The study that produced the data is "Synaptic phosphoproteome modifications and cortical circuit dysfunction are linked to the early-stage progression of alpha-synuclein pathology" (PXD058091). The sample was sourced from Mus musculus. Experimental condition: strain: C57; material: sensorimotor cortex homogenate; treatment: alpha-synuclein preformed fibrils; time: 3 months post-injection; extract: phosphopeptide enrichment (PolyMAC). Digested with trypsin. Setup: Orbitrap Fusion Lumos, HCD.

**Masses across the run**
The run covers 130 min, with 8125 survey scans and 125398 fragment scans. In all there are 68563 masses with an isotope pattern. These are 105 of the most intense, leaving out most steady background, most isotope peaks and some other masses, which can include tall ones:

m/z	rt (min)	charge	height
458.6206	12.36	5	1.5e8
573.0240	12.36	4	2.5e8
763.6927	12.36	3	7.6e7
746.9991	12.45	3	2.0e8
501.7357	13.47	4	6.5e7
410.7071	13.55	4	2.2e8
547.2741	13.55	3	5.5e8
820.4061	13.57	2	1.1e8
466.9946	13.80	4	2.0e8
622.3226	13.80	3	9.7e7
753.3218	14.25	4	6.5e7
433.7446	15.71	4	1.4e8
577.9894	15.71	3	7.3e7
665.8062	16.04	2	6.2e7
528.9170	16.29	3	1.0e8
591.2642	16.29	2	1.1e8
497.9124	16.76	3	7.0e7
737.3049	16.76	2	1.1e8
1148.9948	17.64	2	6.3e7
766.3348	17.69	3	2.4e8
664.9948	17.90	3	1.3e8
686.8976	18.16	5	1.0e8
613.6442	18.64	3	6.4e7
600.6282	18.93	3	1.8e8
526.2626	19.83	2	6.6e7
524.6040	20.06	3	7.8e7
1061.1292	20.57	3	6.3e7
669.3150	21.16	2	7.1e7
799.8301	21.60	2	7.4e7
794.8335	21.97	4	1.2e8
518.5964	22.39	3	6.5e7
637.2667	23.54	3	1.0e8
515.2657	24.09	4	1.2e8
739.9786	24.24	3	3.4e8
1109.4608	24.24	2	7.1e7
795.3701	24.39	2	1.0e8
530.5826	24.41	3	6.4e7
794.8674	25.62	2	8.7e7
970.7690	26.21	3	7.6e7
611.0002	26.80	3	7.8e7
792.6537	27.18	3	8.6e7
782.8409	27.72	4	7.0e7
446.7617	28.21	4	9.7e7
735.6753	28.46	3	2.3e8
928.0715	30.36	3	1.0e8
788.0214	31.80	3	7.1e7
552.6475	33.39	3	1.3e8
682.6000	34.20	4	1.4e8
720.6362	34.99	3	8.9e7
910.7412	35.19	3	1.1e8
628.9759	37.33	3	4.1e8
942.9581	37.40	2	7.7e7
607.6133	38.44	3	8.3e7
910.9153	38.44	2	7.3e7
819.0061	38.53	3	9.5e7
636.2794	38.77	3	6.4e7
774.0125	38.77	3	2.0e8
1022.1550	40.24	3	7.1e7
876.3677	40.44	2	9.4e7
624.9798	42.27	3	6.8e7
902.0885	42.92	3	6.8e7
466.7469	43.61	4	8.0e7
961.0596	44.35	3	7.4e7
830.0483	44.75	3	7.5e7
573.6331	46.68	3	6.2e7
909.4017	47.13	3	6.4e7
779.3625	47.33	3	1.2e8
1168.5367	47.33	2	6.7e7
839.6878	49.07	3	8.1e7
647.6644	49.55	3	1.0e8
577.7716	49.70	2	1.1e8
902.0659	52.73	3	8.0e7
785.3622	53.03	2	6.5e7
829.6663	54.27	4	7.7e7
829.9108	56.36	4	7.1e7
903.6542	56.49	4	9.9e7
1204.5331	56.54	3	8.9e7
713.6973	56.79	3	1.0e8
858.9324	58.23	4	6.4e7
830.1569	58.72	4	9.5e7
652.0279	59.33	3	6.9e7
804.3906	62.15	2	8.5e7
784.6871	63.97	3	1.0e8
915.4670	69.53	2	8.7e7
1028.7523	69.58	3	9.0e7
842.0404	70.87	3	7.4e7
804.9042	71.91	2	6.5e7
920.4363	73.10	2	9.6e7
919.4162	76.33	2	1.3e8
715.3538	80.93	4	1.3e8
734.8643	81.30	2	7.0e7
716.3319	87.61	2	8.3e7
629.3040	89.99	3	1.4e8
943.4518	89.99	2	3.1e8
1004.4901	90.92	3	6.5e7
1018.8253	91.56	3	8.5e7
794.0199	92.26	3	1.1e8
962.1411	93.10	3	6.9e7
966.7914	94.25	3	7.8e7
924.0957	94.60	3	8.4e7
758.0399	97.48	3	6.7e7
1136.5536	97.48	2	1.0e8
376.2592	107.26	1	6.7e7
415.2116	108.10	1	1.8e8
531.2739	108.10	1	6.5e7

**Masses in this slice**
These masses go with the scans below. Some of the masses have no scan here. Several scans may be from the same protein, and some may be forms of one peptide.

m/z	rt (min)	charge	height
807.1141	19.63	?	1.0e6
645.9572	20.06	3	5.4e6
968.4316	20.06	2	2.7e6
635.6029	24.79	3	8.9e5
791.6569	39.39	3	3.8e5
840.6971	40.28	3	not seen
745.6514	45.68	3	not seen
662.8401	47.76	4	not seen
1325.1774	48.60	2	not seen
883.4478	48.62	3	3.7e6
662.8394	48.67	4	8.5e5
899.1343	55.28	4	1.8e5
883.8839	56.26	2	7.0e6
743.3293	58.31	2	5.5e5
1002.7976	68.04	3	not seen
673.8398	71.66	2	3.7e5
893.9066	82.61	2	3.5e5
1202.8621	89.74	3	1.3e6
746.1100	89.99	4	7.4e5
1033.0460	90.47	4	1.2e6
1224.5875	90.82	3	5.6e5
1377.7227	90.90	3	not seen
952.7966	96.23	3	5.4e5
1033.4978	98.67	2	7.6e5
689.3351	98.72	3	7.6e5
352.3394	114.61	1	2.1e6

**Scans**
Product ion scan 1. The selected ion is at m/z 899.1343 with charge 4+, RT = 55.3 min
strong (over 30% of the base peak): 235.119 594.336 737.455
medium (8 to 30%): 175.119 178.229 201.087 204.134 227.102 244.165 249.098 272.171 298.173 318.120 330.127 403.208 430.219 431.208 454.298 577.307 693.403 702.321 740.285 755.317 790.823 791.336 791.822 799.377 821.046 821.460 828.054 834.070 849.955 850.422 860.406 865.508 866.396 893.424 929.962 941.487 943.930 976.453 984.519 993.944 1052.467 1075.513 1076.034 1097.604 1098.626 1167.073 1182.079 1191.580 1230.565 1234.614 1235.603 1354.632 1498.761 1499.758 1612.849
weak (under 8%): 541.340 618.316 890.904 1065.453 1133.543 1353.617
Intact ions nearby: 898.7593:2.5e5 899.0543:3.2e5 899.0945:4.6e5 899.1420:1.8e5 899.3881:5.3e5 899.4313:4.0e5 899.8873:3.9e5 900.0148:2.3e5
Matches: {"AEEAAS(+79.97)ASADGDPSGEEEEPEVTSSDTGAPVSPLPK": "15%", "AEEAASAS(+79.97)ADGDPSGEEEEPEVTSSDTGAPVSPLPK": "15%", "AEEAASASADGDPSGEEEEPEVTSS(+79.97)DTGAPVSPLPK": "10%", "AEEAASASADGDPS(+79.97)GEEEEPEVTSSDTGAPVSPLPK": "10%", "something else": "50%"}
Protein: Dystrophia myotonica WD repeat-containing protein (Dmwd, Q08274), if the peptide is right
What each peak is for the leading candidate:
- b2, 201.087
- y2, 244.165
- b3, 330.127
- y4, 454.298
- y5, 541.340
- y7, 737.455
- y9, 865.508

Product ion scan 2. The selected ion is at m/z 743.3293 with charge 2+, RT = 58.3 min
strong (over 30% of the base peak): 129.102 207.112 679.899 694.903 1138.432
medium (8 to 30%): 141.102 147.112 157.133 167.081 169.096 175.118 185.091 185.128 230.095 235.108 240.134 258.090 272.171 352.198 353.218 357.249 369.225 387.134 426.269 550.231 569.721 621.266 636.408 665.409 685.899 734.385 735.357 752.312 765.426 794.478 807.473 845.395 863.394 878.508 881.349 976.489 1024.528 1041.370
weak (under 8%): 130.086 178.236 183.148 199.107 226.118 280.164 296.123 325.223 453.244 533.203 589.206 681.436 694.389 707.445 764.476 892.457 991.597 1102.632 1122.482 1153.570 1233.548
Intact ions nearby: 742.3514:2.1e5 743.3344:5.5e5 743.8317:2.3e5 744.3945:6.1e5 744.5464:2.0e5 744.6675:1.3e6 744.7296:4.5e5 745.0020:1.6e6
Matches: {"SFEDDSAPLS(+79.97)PLK": "99%"}
Protein: Gamma-adducin (Add3, Q9QYB5)
What each peak is:
- y1-H2O, 129.102
- y1-NH3, 130.086
- y1, 147.112
- a2, 207.112
- b2, 235.108
- y3, 357.249
- y4-H3PO4, 426.269
- y6-H3PO4, 636.408
- y7-H3PO4, 707.445
- y6, 734.385
- y8-H3PO4, 794.478
- y8, 892.457
- y10-H3PO4, 1024.528
- y11-H3PO4, 1153.570
- y11-H2O, 1233.548

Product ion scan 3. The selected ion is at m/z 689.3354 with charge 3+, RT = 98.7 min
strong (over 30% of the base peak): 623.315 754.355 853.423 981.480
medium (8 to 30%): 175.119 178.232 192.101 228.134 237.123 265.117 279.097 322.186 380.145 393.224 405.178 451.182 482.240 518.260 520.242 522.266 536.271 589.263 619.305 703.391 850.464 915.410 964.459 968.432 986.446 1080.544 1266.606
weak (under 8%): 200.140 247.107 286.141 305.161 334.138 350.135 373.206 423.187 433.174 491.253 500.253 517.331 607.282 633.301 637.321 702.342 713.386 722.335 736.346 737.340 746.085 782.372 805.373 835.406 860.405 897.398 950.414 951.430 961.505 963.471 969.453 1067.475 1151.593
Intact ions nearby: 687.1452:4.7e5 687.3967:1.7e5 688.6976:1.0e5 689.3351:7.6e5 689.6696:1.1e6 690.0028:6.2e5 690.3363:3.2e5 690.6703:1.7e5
Matches: {"YTSALTYDAVQVMTEAFR": "99%"}
Protein: Glutamate receptor 2 (Gria2, P23819)
What each peak is:
- y1, 175.119
- internal-VQ-CO, 200.140
- internal-VQ, 228.134
- a2, 237.123
- b2-H2O, 247.107
- b2, 265.117
- internal-YD, 279.097
- internal-DAV, 286.141
- y2-NH3, 305.161
- y2, 322.186
- b3-H2O, 334.138
- internal-YDA, 350.135
- internal-TSAL, 373.206
- internal-TYD, 380.145
- y3, 393.224
- b4-H2O, 405.178
- b4, 423.187
- internal-MTEA, 433.174
- internal-TYDA, 451.182
- y8-H2O²⁺, 482.240
- b5-H2O, 518.260
- y4, 522.266
- b5, 536.271
- b6-H2O, 619.305
- y5, 623.315
- b6, 637.321
- y6-H2O, 736.346
- y6, 754.355
- b7-H2O, 782.372
- y7-H2O, 835.406
- y7, 853.423
- b8-H2O, 897.398
- b8, 915.410
- y8-H2O, 963.471
- y8-NH3, 964.459
- b9-H2O, 968.432
- y8, 981.480
- b9, 986.446
- y9, 1080.544
- y10, 1151.593
- y11, 1266.606

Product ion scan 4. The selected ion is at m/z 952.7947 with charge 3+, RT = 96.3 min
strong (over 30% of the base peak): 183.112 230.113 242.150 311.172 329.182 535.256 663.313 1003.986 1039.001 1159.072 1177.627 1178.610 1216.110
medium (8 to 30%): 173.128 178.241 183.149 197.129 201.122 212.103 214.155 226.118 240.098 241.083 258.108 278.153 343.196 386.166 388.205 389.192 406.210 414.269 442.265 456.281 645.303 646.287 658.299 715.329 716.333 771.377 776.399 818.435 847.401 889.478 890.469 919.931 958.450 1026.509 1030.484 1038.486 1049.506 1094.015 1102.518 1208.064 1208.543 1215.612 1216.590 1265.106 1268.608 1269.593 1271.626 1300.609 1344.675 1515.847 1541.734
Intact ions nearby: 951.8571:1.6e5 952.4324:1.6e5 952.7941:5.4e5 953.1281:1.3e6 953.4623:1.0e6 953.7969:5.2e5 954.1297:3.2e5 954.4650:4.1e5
Matches: {"VTQILQS(+79.97)PAFREDLEC(+57.02)LIQEQMK": "99%"}
Protein: Gamma-adducin (Add3, Q9QYB5)
What each peak is:
- a2, 173.128
- b2-H2O, 183.112
- b2, 201.122
- internal-TQ-H2O, 212.103
- internal-QI-CO, 214.155
- internal-TQ, 230.113
- internal-QE-H2O, 240.098
- internal-QI, 242.150
- internal-QE, 258.108
- y2, 278.153
- b3-H2O, 311.172
- b3, 329.182
- internal-TQI, 343.196
- internal-QEQ, 386.166
- y3, 406.210
- a4, 414.269
- b4, 442.265
- internal-TQIL, 456.281
- y4, 535.256
- y5-H2O, 645.303
- y5-NH3, 646.287
- y5, 663.313
- internal-PAFRED, 716.333
- y6, 776.399
- y7, 889.478
- y14²⁺, 919.931
- y16²⁺, 1003.986
- y17-H3PO4²⁺, 1038.486
- y8, 1049.506
- y18-H3PO4²⁺, 1102.518
- y19-H3PO4²⁺, 1159.072
- y19²⁺, 1208.064
- y20-H3PO4²⁺, 1215.612
- y20-H3PO4²⁺ isotope, 1216.110

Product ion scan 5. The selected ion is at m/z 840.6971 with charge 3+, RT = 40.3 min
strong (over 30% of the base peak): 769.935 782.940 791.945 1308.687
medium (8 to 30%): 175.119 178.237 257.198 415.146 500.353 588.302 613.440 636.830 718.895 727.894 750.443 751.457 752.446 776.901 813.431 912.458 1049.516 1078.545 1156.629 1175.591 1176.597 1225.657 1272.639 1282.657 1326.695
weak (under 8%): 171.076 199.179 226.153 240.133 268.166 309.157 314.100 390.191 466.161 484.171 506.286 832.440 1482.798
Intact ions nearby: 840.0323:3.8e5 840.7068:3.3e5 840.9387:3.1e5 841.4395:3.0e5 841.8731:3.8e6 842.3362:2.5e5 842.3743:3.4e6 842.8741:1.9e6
Matches: {"(+42.01)-S(+79.97)SDTS(+79.97)PAVVTTPPPPSMPHKER": "15%", "(+42.01)-S(+79.97)SDTSPAVVTT(+79.97)PPPPSMPHKER": "15%", "(+42.01)-SS(+79.97)DTSPAVVTT(+79.97)PPPPSMPHKER": "10%", "(+42.01)-SS(+79.97)DTS(+79.97)PAVVTTPPPPSMPHKER": "10%", "something else": "50%"}
Protein: Gamma-adducin (Add3, Q9QYB5), if the peptide is right
What each peak is for the leading candidate:
- y1, 175.119
- b3-H3PO4, 314.100
- b4-H3PO4, 415.146
- y10²⁺, 588.302
- y11²⁺, 636.830
- y9, 1078.545
- y10, 1175.591
- y10 isotope, 1176.597
- y11, 1272.639

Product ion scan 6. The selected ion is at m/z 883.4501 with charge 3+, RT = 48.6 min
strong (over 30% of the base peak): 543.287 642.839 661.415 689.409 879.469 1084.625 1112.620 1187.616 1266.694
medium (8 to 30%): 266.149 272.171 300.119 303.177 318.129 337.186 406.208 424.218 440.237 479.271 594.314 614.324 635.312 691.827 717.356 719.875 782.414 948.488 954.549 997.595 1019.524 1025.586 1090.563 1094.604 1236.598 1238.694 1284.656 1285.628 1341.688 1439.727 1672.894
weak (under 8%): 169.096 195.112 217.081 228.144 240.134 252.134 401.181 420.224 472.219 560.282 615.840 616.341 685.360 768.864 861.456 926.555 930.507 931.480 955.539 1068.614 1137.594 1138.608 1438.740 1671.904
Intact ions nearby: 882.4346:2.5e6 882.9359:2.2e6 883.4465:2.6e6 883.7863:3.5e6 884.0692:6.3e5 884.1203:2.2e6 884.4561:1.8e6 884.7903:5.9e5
Matches: {"RAPPGPLPPAASPGPPAAS(+79.97)PPAAPSSPR": "99%"}
Protein: Potassium/sodium hyperpolarization-activated cyclic nucleotide-gated channel 2 (Hcn2, O88703)
What each peak is:
- internal-AP, 169.096
- internal-PP, 195.112
- b2, 228.144
- internal-PAA, 240.134
- internal-PPG, 252.134
- internal-APP, 266.149
- y2, 272.171
- internal-PPAA, 337.186
- internal-PGPPA, 420.224
- internal-PPAAS, 424.218
- y9²⁺, 440.237
- b5, 479.271
- y5, 543.287
- y13-H3PO4²⁺, 594.314
- y6, 614.324
- y14-H3PO4²⁺, 642.839
- a7, 661.415
- y7, 685.360
- b7, 689.409
- y14²⁺, 691.827
- y16-H3PO4²⁺, 719.875
- y16²⁺, 768.864
- y8, 782.414
- y9-H2O, 861.456
- y9, 879.469
- a10, 926.555
- y21-H3PO4²⁺, 931.480
- y10-H3PO4, 948.488
- b10, 954.549
- a11, 997.595
- y11-H3PO4, 1019.524
- b11, 1025.586
- a12, 1084.625
- y12-H3PO4, 1090.563
- b12-H2O, 1094.604
- b12, 1112.620
- y13-H3PO4, 1187.616
- a14, 1238.694
- b14, 1266.694
- y14-H3PO4, 1284.656
- y15-H3PO4, 1341.688
- y16-H3PO4, 1438.740
- b19-H3PO4, 1671.904
- b19-H3PO4 isotope, 1672.894

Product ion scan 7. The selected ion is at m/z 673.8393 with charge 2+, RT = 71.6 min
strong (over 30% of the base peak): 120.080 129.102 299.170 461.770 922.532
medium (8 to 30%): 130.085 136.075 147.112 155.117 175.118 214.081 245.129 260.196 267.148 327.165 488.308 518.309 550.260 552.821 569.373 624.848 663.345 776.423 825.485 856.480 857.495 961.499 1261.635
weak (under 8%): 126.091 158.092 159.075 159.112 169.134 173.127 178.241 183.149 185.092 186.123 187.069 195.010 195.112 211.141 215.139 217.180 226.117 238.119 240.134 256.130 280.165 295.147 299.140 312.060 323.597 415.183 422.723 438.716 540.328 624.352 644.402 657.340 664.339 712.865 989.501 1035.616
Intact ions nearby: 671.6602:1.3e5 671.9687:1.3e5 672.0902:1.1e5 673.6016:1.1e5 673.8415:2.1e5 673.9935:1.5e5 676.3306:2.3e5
Matches: {"SGS(+79.97)LPSLHDIIK": "90%", "S(+79.97)GSLPSLHDIIK": "5%"}
Protein: SUN domain-containing ossification factor (Suco, Q8C341)
What each peak is for the leading candidate:
- y1-H2O, 129.102
- y1-NH3, 130.085
- y1, 147.112
- internal-PS, 185.092
- b3-H3PO4, 214.081
- y2, 260.196
- b3, 312.060
- b4-H3PO4, 327.165
- b9-H3PO4²⁺, 438.716
- y8²⁺, 461.770
- y4, 488.308
- y9²⁺, 518.309
- internal-PSLHD, 550.260
- y10-H3PO4²⁺, 552.821
- parent-H3PO4²⁺, 624.848
- internal-PSLHDI, 663.345
- y7, 825.485
- y8, 922.532
- b10-H3PO4, 989.501
- y9, 1035.616

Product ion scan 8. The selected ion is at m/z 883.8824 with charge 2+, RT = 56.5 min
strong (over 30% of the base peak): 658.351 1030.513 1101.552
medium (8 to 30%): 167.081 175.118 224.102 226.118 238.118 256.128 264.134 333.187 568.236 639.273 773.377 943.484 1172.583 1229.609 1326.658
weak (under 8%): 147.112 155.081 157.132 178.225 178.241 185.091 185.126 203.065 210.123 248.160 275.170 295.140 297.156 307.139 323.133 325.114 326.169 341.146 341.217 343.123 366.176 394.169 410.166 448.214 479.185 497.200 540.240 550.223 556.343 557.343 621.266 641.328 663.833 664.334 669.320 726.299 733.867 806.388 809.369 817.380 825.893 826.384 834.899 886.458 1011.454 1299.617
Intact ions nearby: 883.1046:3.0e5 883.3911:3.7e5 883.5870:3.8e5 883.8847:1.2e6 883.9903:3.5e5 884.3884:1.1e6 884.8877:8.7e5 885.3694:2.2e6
Matches: {"DSAS(+79.97)PGAASGLDPLDSAR": "98%"}
Protein: Potassium/sodium hyperpolarization-activated cyclic nucleotide-gated channel 2 (Hcn2, O88703)
What each peak is:
- internal-PG, 155.081
- y1, 175.118
- b2, 203.065
- internal-PGA, 226.118
- internal-PGAA, 297.156
- internal-LDP, 326.169
- y3, 333.187
- b4-H3PO4, 343.123
- y4, 448.214
- b6-H3PO4, 497.200
- b7-H3PO4, 568.236
- b8-H3PO4, 639.273
- y6-NH3, 641.328
- y6, 658.351
- y14²⁺, 663.833
- y14²⁺ isotope, 664.334
- b9-H3PO4, 726.299
- y16-H3PO4²⁺, 733.867
- y7, 773.377
- parent-H3PO4²⁺, 834.899
- y8, 886.458
- y9, 943.484
- y10, 1030.513
- y11, 1101.552
- y12, 1172.583
- y13, 1229.609
- y14, 1326.658

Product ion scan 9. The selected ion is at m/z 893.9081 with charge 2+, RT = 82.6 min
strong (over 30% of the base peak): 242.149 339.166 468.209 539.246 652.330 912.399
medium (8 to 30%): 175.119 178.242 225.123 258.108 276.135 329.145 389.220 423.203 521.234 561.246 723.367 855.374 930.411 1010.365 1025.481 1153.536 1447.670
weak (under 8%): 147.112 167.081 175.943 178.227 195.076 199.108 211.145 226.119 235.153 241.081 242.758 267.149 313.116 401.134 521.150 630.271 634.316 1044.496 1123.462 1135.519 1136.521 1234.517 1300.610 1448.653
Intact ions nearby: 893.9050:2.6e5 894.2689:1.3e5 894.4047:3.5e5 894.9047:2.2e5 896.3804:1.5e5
Matches: {"LQFFQIGPQS(+79.97)PC(+57.02)ER": "90%"}
Protein: Ankyrin 3, epithelial (Ank3, A0A087WRP9)
What each peak is:
- y1, 175.119
- b2-NH3, 225.123
- b2, 242.149
- b3, 389.220
- internal-QFF, 423.203
- y4, 561.246
- y5-H3PO4, 630.271
- y7-H3PO4, 855.374
- y8-H3PO4, 912.399
- y8, 1010.365
- y9-H3PO4, 1025.481
- y9, 1123.462
- y10-H3PO4, 1153.536
- y11-H3PO4, 1300.610
- y12-H3PO4, 1447.670

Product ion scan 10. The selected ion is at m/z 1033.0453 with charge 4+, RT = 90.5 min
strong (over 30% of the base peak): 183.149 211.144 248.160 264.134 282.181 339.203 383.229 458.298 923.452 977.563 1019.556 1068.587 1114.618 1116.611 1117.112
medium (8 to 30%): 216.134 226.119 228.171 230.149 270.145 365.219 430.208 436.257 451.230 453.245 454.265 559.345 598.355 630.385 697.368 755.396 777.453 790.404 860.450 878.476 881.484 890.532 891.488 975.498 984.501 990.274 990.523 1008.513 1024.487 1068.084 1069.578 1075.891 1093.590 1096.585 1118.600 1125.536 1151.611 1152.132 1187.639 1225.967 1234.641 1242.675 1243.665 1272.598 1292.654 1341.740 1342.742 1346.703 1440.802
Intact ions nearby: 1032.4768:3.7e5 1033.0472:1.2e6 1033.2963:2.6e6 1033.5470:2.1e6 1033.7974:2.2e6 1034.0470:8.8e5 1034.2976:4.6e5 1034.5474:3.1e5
Matches: {"TAPLAPLQNGPSLASKPSS(+79.97)PPPPQQFVVQHSLFATPITK": "40%", "TAPLAPLQNGPSLAS(+79.97)KPSSPPPPQQFVVQHSLFATPITK": "20%", "TAPLAPLQNGPS(+79.97)LASKPSSPPPPQQFVVQHSLFATPITK": "15%", "TAPLAPLQNGPSLASKPS(+79.97)SPPPPQQFVVQHSLFATPITK": "10%"}
Protein: Myocardin-related transcription factor B (Mrtfb, P59759)
What each peak is for the leading candidate:
- y2-H2O, 230.149
- y2, 248.160
- b3, 270.145
- internal-APL, 282.181
- internal-PLQ, 339.203
- b4-H2O, 365.219
- b4, 383.229
- b5-H2O, 436.257
- internal-PPQQ, 451.230
- internal-PLQN, 453.245
- b5, 454.265
- y4, 458.298
- y5, 559.345
- y6, 630.385
- internal-PPQQFV, 697.368
- y7, 777.453
- y8, 890.532
- y9, 977.563
- y18²⁺, 1019.556
- y19²⁺, 1068.084
- y19²⁺ isotope, 1068.587
- y10, 1114.618
- y20²⁺, 1116.611
- y20²⁺ isotope, 1117.112
- y34³⁺, 1225.967
- y11, 1242.675
- b13-NH3, 1243.665
- y12, 1341.740
- y12 isotope, 1342.742
- y13, 1440.802

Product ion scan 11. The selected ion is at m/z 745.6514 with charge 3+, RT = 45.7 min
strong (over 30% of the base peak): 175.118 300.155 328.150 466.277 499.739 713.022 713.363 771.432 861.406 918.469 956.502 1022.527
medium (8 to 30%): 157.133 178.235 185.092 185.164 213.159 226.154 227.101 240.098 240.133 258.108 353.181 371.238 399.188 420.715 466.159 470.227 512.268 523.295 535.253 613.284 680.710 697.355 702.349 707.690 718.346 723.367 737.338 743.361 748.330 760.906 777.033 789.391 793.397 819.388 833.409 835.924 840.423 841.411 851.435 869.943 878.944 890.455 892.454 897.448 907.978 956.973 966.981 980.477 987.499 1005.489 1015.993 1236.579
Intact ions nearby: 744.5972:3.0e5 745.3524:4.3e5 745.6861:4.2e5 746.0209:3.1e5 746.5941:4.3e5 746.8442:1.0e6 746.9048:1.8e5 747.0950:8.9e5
Matches: {"(+42.01)-SSDTS(+79.97)PAVVTT(+79.97)PPPPSMPHK": "25%", "(+42.01)-SSDTSPAVVT(+79.97)T(+79.97)PPPPSMPHK": "15%", "(+42.01)-SSDTS(+79.97)PAVVT(+79.97)TPPPPSMPHK": "15%", "(+42.01)-SSDT(+79.97)S(+79.97)PAVVTTPPPPSMPHK": "5%", "something else": "40%"}
Protein: Gamma-adducin (Add3, Q9QYB5), if the peptide is right
What each peak is for the leading candidate:
- y5²⁺, 300.155
- y4, 512.268
- y7, 793.397
- y8, 890.455
- y9, 987.499

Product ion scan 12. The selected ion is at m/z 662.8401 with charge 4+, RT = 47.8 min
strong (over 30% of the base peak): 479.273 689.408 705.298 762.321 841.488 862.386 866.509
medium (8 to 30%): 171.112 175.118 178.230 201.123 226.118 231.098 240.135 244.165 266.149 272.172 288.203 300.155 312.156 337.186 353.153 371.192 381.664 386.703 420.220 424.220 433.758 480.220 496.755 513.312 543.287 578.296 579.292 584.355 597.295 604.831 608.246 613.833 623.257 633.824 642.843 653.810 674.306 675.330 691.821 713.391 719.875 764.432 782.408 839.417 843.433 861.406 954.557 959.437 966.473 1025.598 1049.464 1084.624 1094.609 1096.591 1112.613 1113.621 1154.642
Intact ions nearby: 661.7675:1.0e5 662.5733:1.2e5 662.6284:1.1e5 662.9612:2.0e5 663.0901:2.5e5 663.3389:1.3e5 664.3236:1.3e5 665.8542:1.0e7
Same neutral mass as scan 6, in a different charge state. A modification may sit on another residue here, which would move the fragments between the two sites. The peaks in common include scan 6's b5, b7, b10, b11, b12, y2 and y14²⁺.
Matches: {"RAPPGPLPPAASPGPPAASPPAAPSS(+79.97)PR": "60%", "RAPPGPLPPAASPGPPAASPPAAPS(+79.97)SPR": "20%", "RAPPGPLPPAASPGPPAAS(+79.97)PPAAPSSPR": "10%"}
Protein: Potassium/sodium hyperpolarization-activated cyclic nucleotide-gated channel 2 (Hcn2, O88703)
What each peak is for the leading candidate:
- y1, 175.118
- internal-PAA, 240.135
- internal-APP, 266.149
- y2, 272.172
- internal-PPAA, 337.186
- internal-PPAAS, 424.220
- b5, 479.273
- y9²⁺, 480.220
- y5, 623.257
- y14-H3PO4²⁺, 642.843
- b7, 689.408
- y14²⁺, 691.821
- y16-H3PO4²⁺, 719.875
- y8, 862.386
- b10, 954.557
- y9, 959.437
- b11, 1025.598
- a12, 1084.624
- b12-H2O, 1094.609
- b25-H2O²⁺, 1096.591
- b12, 1112.613
- b12 isotope, 1113.621

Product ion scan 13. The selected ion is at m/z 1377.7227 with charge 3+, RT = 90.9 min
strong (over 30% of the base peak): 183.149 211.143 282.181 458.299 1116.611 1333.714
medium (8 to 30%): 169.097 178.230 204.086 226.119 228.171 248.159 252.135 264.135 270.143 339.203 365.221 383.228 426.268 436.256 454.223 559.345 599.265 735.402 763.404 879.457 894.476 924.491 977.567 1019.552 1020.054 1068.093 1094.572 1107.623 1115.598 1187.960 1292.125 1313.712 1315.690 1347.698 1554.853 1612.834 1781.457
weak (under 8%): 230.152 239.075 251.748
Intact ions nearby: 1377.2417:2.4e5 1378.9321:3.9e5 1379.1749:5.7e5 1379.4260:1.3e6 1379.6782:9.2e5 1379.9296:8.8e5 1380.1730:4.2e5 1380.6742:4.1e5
Matches: {"TAPLAPLQNGPSLASKPSS(+79.97)PPPPQQFVVQHSLFATPITK at M+2": "40%", "TAPLAPLQNGPS(+79.97)LASKPSSPPPPQQFVVQHSLFATPITK at M+2": "20%", "TAPLAPLQNGPSLAS(+79.97)KPSSPPPPQQFVVQHSLFATPITK at M+2": "10%", "TAPLAPLQNGPSLASKPS(+79.97)SPPPPQQFVVQHSLFATPITK at M+2": "5%", "something else": "25%"}
Protein: Myocardin-related transcription factor B (Mrtfb, P59759), if the peptide is right
What each peak is for the leading candidate:
- y2-H2O, 230.152
- y2, 248.159
- b3-H2O, 252.135
- b3, 270.143
- internal-APL, 282.181
- internal-PLQ, 339.203
- b4-H2O, 365.221
- b4, 383.228
- b5-H2O, 436.256
- y4, 458.299
- y5, 559.345
- y9, 977.567
- y18²⁺, 1019.552
- y18²⁺ isotope, 1020.054
- y19²⁺, 1068.093
- b23-H3PO4²⁺, 1094.572
- y20-H2O²⁺, 1107.623
- y20²⁺, 1116.611
- b14-H2O, 1313.712
- y24-NH3²⁺, 1347.698

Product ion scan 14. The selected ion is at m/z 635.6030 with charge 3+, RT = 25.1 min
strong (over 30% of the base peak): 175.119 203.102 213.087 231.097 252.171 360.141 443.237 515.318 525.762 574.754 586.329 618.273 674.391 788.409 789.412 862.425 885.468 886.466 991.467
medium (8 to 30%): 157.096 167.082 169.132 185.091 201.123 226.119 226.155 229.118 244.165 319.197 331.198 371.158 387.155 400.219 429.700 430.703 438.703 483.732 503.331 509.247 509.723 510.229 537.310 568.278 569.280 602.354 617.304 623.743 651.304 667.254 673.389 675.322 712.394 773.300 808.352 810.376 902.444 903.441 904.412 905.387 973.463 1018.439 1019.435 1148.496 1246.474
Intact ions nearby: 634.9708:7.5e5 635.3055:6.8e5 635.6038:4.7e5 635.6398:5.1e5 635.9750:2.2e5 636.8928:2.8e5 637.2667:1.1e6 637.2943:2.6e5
Matches: {"TEEVLSPDGS(+79.97)PSKS(+79.97)PSK": "80%", "TEEVLSPDGS(+79.97)PSKSPS(+79.97)K": "10%", "something else": "10%"}
Protein: Gamma-adducin (Add3, Q9QYB5)
What each peak is for the leading candidate:
- y3-H2O²⁺, 157.096
- a2, 203.102
- b2-H2O, 213.087
- b2, 231.097
- y3, 331.198
- b3, 360.141
- y4-H3PO4, 400.219
- y11-H3PO4²⁺, 574.754
- y12-H3PO4²⁺, 618.273
- y11²⁺, 623.743
- y12²⁺, 667.254
- y7-H3PO4, 712.394
- y7, 810.376
- y11-H3PO4, 1148.496
- y11, 1246.474

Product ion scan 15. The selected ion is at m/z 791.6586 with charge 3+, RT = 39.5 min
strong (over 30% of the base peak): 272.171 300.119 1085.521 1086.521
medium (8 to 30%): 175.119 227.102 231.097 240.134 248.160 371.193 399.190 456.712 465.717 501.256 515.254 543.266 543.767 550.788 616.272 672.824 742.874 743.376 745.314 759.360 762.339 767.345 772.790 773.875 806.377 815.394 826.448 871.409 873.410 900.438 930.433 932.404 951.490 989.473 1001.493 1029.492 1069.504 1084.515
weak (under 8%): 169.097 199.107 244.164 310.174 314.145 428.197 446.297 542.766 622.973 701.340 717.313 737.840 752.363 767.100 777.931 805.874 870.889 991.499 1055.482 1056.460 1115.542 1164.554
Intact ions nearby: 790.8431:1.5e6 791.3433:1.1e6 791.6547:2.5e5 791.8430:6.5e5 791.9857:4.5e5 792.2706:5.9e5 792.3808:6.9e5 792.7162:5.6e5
Matches: {"NAQNINPSS(+79.97)S(+79.97)QNSQNFATYK": "15%", "NAQNINPS(+79.97)S(+79.97)SQNSQNFATYK": "15%", "NAQNINPS(+79.97)SS(+79.97)QNSQNFATYK": "15%", "NAQNINPSSS(+79.97)QNS(+79.97)QNFATYK": "15%", "something else": "40%"}
Protein: Glutamate receptor 2 (Gria2, P23819), if the peptide is right
What each peak is for the leading candidate:
- y2, 310.174
- b3, 314.145
- b4, 428.197
- y6, 743.376
- b7, 752.363
- y9-NH3, 1055.482

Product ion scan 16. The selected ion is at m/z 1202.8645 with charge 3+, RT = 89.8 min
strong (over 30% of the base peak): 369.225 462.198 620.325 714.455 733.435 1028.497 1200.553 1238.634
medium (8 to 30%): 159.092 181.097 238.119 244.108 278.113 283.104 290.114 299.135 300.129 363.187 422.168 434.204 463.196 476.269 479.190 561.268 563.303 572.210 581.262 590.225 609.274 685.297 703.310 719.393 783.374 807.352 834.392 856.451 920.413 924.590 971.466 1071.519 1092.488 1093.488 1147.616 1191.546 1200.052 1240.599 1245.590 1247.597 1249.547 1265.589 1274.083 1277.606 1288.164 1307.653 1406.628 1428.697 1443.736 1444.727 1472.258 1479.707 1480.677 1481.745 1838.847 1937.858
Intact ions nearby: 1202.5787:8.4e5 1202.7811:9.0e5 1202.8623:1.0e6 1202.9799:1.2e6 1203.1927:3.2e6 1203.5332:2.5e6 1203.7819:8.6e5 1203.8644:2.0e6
Matches: {"GSYNGQIGWFPSNYVTEEGDS(+79.97)PLGDHVGSLSEK": "90%"}
Protein: SH2/SH3 adapter protein Nck1 (Nck1, Q99M51)
What each peak is:
- Imm-W, 159.092
- b3-H2O, 290.114
- internal-PSN, 299.135
- internal-NGQ, 300.129
- y3, 363.187
- b4, 422.168
- internal-PSNY, 462.198
- internal-YNGQ, 463.196
- y4, 476.269
- b5, 479.190
- internal-PSNYV, 561.268
- y5, 563.303
- b6-NH3, 590.225
- y6, 620.325
- y7, 719.393
- y8, 856.451
- y9, 971.466
- y10, 1028.497
- b10-H2O, 1092.488
- b10-H2O isotope, 1093.488
- y23-H3PO4²⁺, 1200.052
- y23-H3PO4²⁺ isotope, 1200.553
- y12, 1238.634
- y13-H3PO4, 1307.653
- y15-H3PO4, 1479.707
- y18-H3PO4, 1838.847

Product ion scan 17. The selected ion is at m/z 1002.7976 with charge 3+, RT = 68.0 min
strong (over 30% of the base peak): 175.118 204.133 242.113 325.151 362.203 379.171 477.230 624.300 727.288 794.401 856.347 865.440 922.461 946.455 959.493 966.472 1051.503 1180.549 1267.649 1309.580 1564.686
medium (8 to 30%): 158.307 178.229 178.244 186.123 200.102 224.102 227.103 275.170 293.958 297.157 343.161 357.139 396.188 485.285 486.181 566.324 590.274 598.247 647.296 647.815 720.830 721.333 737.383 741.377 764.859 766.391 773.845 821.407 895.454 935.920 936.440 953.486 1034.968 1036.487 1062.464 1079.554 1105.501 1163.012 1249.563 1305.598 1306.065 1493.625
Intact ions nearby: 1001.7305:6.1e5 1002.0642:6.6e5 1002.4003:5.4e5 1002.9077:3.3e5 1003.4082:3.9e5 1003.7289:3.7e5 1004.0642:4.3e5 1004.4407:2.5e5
Matches: {"FRT(+79.97)PSELHNDNFSLSTIAEGSHPNVR at M+1": "45%", "FRTPS(+79.97)ELHNDNFSLSTIAEGSHPNVR at M+1": "25%", "FRT(+79.97)PSELHN(+0.98)DNFSLSTIAEGSHPNVR": "10%", "FRT(+79.97)PSELHNDN(+0.98)FSLSTIAEGSHPNVR": "10%"}
Protein: Chondroitin sulfate proteoglycan 5 (Cspg5, Q71M36)
What each peak is for the leading candidate:
- y1, 175.118
- internal-GSHP, 379.171
- y4, 485.285
- b10-H3PO4²⁺, 590.274
- b11-H3PO4²⁺, 647.296
- b12-H3PO4²⁺, 720.830
- b12-H3PO4²⁺ isotope, 721.333
- y7, 766.391
- y17²⁺, 922.461
- y9, 966.472
- y10, 1079.554
- y12, 1267.649
- b23²⁺, 1309.580

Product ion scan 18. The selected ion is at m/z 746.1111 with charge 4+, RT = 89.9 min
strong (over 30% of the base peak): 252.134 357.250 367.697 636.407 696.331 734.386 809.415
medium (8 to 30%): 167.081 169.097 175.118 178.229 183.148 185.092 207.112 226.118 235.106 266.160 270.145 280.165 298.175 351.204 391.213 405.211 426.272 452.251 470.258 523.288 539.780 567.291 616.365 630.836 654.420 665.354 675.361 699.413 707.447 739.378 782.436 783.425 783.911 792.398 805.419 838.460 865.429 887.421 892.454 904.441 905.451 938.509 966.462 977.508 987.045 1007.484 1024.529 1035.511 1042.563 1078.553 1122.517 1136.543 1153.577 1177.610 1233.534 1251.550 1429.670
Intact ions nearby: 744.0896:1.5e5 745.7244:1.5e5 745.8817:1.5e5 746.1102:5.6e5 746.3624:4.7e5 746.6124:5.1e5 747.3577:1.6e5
Relative to scan 2, this peptide measures about 1495.77 Da heavier. Shared peaks include scan 2's y3, y6 and y8.
Matches: {"HKSDVEIPATVTAFSFEDDSAPLS(+79.97)PLK": "99%"}
Protein: Gamma-adducin (Add3, Q9QYB5)
What each peak is:
- internal-PA, 169.097
- internal-FS-CO, 207.112
- internal-FS, 235.106
- internal-PAT-H2O, 252.134
- b2, 266.160
- internal-PAT, 270.145
- y3, 357.250
- y6²⁺, 367.697
- b7²⁺, 405.211
- y4-H3PO4, 426.272
- internal-PATVT, 470.258
- b10²⁺, 539.780
- b5, 567.291
- b12-H2O²⁺, 630.836
- y6-H3PO4, 636.407
- b13²⁺, 675.361
- b6, 696.331
- y7-H3PO4, 707.447
- y6, 734.386
- y7, 805.419
- b7, 809.415
- y8, 892.454
- b9, 977.508
- y9, 1007.484
- y10-H3PO4, 1024.529
- b10, 1078.553
- y10, 1122.517
- y11-H3PO4, 1153.577
- y11-H2O, 1233.534
- y11, 1251.550

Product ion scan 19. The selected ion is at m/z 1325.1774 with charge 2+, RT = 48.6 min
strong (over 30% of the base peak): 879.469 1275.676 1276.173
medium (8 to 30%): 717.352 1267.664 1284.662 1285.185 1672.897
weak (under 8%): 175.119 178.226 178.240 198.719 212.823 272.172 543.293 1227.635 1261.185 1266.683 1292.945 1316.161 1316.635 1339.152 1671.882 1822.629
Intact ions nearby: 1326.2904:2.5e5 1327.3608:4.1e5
Matches: {"RAPPGPLPPAASPGPPAAS(+79.97)PPAAPSSPR at M+1": "60%", "something else": "40%"}
Protein: Potassium/sodium hyperpolarization-activated cyclic nucleotide-gated channel 2 (Hcn2, O88703), if the peptide is right
What each peak is:
- y1, 175.119
- y2, 272.172
- y5, 543.293
- y9, 879.469
- b14, 1266.683
- parent-H3PO4²⁺, 1275.676
- parent-H3PO4²⁺ isotope, 1276.173
- y14-H3PO4, 1284.662
- parent-NH3²⁺, 1316.161
- b19-H3PO4, 1671.882
- b19-H3PO4 isotope, 1672.897

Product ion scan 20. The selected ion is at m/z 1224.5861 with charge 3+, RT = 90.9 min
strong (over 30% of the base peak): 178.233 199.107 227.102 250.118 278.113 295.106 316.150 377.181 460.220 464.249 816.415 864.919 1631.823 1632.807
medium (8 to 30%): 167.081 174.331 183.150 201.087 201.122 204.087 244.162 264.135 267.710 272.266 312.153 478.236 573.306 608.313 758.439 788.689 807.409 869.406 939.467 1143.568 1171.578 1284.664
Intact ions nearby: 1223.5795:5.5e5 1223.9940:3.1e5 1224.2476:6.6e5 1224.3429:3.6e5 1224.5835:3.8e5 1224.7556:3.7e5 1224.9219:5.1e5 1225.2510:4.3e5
Matches: {"NYVTIMQNNPLTSGLEPS(+79.97)PPQC(+57.02)DYIRPSLTGK at M+1": "50%", "NYVTIMQNNPLTS(+79.97)GLEPSPPQC(+57.02)DYIRPSLTGK at M+1": "5%", "something else": "45%"}
Protein: SH2/SH3 adapter protein Nck1 (Nck1, Q99M51), if the peptide is right
What each peak is for the leading candidate:
- y4-NH3²⁺, 201.122
- a2, 250.118
- b2, 278.113
- b3, 377.181
- b4-H2O, 460.220
- b4, 478.236
- b5-H2O, 573.306
- y14-H2O²⁺, 807.409
- y14²⁺, 816.415
- y14, 1631.823

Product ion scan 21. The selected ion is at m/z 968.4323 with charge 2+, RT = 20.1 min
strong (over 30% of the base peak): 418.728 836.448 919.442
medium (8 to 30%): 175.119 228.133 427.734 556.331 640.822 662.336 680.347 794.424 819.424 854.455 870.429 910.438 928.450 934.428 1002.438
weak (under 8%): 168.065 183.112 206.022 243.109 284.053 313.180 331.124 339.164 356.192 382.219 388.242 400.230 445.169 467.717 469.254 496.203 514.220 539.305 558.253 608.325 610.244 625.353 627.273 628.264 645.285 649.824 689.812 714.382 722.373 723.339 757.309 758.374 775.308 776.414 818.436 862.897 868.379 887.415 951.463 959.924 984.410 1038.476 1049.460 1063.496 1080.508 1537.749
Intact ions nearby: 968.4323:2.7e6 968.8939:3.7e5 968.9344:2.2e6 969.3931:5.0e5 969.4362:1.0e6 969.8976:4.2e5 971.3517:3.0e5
Matches: {"LNQSDSIEDPNS(+79.97)PAGRR": "99%"}
Protein: Protein Hook homolog 3 (Hook3, Q8BUK6)
What each peak is:
- y1, 175.119
- b2, 228.133
- internal-NQ, 243.109
- internal-QSD, 331.124
- b3-NH3, 339.164
- b3, 356.192
- internal-PAGR, 382.219
- y3, 388.242
- y8-H3PO4²⁺, 418.728
- internal-NQSD, 445.169
- y8²⁺, 467.717
- y5-NH3, 539.305
- y5, 556.331
- b5, 558.253
- y6-H3PO4, 625.353
- b6-H2O, 627.273
- b6-NH3, 628.264
- y12-H3PO4²⁺, 640.822
- b6, 645.285
- y12²⁺, 689.812
- y6, 723.339
- b7, 758.374
- y8-H3PO4, 836.448
- y16-H3PO4²⁺, 862.897
- b8, 887.415
- parent-H3PO4²⁺, 919.442
- y8, 934.428
- y9-H3PO4, 951.463
- parent-NH3²⁺, 959.924
- b9, 1002.438
- y9, 1049.460
- y10-H3PO4, 1080.508

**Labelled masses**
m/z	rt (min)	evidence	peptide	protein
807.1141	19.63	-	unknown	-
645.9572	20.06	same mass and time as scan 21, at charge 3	LNQSDSIEDPNS(+79.97)PAGRR	Hook3
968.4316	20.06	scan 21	LNQSDSIEDPNS(+79.97)PAGRR	Hook3
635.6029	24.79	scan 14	TEEVLSPDGS(+79.97)PSKS(+79.97)PSK (site uncertain)	Add3
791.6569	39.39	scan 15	NAQNINPSS(+79.97)S(+79.97)QNSQNFATYK (only a guess)	Gria2, if the peptide is right
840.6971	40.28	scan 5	(+42.01)-S(+79.97)SDTS(+79.97)PAVVTTPPPPSMPHKER (only a guess)	Add3, if the peptide is right
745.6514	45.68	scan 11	(+42.01)-SSDTS(+79.97)PAVVTT(+79.97)PPPPSMPHK (only a guess)	Add3, if the peptide is right
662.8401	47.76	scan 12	RAPPGPLPPAASPGPPAASPPAAPSS(+79.97)PR (site uncertain)	Hcn2
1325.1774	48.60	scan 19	RAPPGPLPPAASPGPPAAS(+79.97)PPAAPSSPR at M+1 (uncertain)	Hcn2, if the peptide is right
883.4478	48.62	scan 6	RAPPGPLPPAASPGPPAAS(+79.97)PPAAPSSPR	Hcn2
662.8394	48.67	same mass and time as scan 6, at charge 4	RAPPGPLPPAASPGPPAAS(+79.97)PPAAPSSPR	Hcn2
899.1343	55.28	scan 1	AEEAAS(+79.97)ASADGDPSGEEEEPEVTSSDTGAPVSPLPK (only a guess)	Dmwd, if the peptide is right
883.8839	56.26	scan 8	DSAS(+79.97)PGAASGLDPLDSAR	Hcn2
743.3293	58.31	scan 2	SFEDDSAPLS(+79.97)PLK	Add3
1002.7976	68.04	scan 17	FRT(+79.97)PSELHNDNFSLSTIAEGSHPNVR at M+1 (modification uncertain)	Cspg5
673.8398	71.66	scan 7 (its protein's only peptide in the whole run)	SGS(+79.97)LPSLHDIIK (site uncertain)	Suco (rests on one peptide)
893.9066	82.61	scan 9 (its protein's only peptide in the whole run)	LQFFQIGPQS(+79.97)PC(+57.02)ER	Ank3 (rests on one peptide)
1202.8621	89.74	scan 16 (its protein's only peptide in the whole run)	GSYNGQIGWFPSNYVTEEGDS(+79.97)PLGDHVGSLSEK	Nck1 (rests on one peptide)
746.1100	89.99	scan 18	HKSDVEIPATVTAFSFEDDSAPLS(+79.97)PLK	Add3
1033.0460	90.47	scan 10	TAPLAPLQNGPSLASKPSS(+79.97)PPPPQQFVVQHSLFATPITK (site uncertain)	Mrtfb
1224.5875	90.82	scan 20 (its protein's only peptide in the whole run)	NYVTIMQNNPLTSGLEPS(+79.97)PPQC(+57.02)DYIRPSLTGK at M+1 (uncertain)	Nck1, if the peptide is right (rests on one peptide)
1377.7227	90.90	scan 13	TAPLAPLQNGPSLASKPSS(+79.97)PPPPQQFVVQHSLFATPITK at M+2 (only a guess)	Mrtfb, if the peptide is right
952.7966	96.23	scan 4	VTQILQS(+79.97)PAFREDLEC(+57.02)LIQEQMK	Add3
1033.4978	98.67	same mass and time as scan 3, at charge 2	YTSALTYDAVQVMTEAFR	Gria2
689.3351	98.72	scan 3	YTSALTYDAVQVMTEAFR	Gria2
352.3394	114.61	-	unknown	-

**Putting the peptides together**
- Scans 2, 4, 14 and 18: 4 peptides of Gamma-adducin (Add3, Q9QYB5). These scans cover residues 58-80, 400-426 and 668-684 of its 706 residues. Scans 5 and 11 may belong here too.
- Scans 6, 8 and 12: 2 peptides of Potassium/sodium hyperpolarization-activated cyclic nucleotide-gated channel 2 (Hcn2, O88703). These scans cover residues 732-759 and 839-856 of its 863 residues. Scan 19 may belong here too.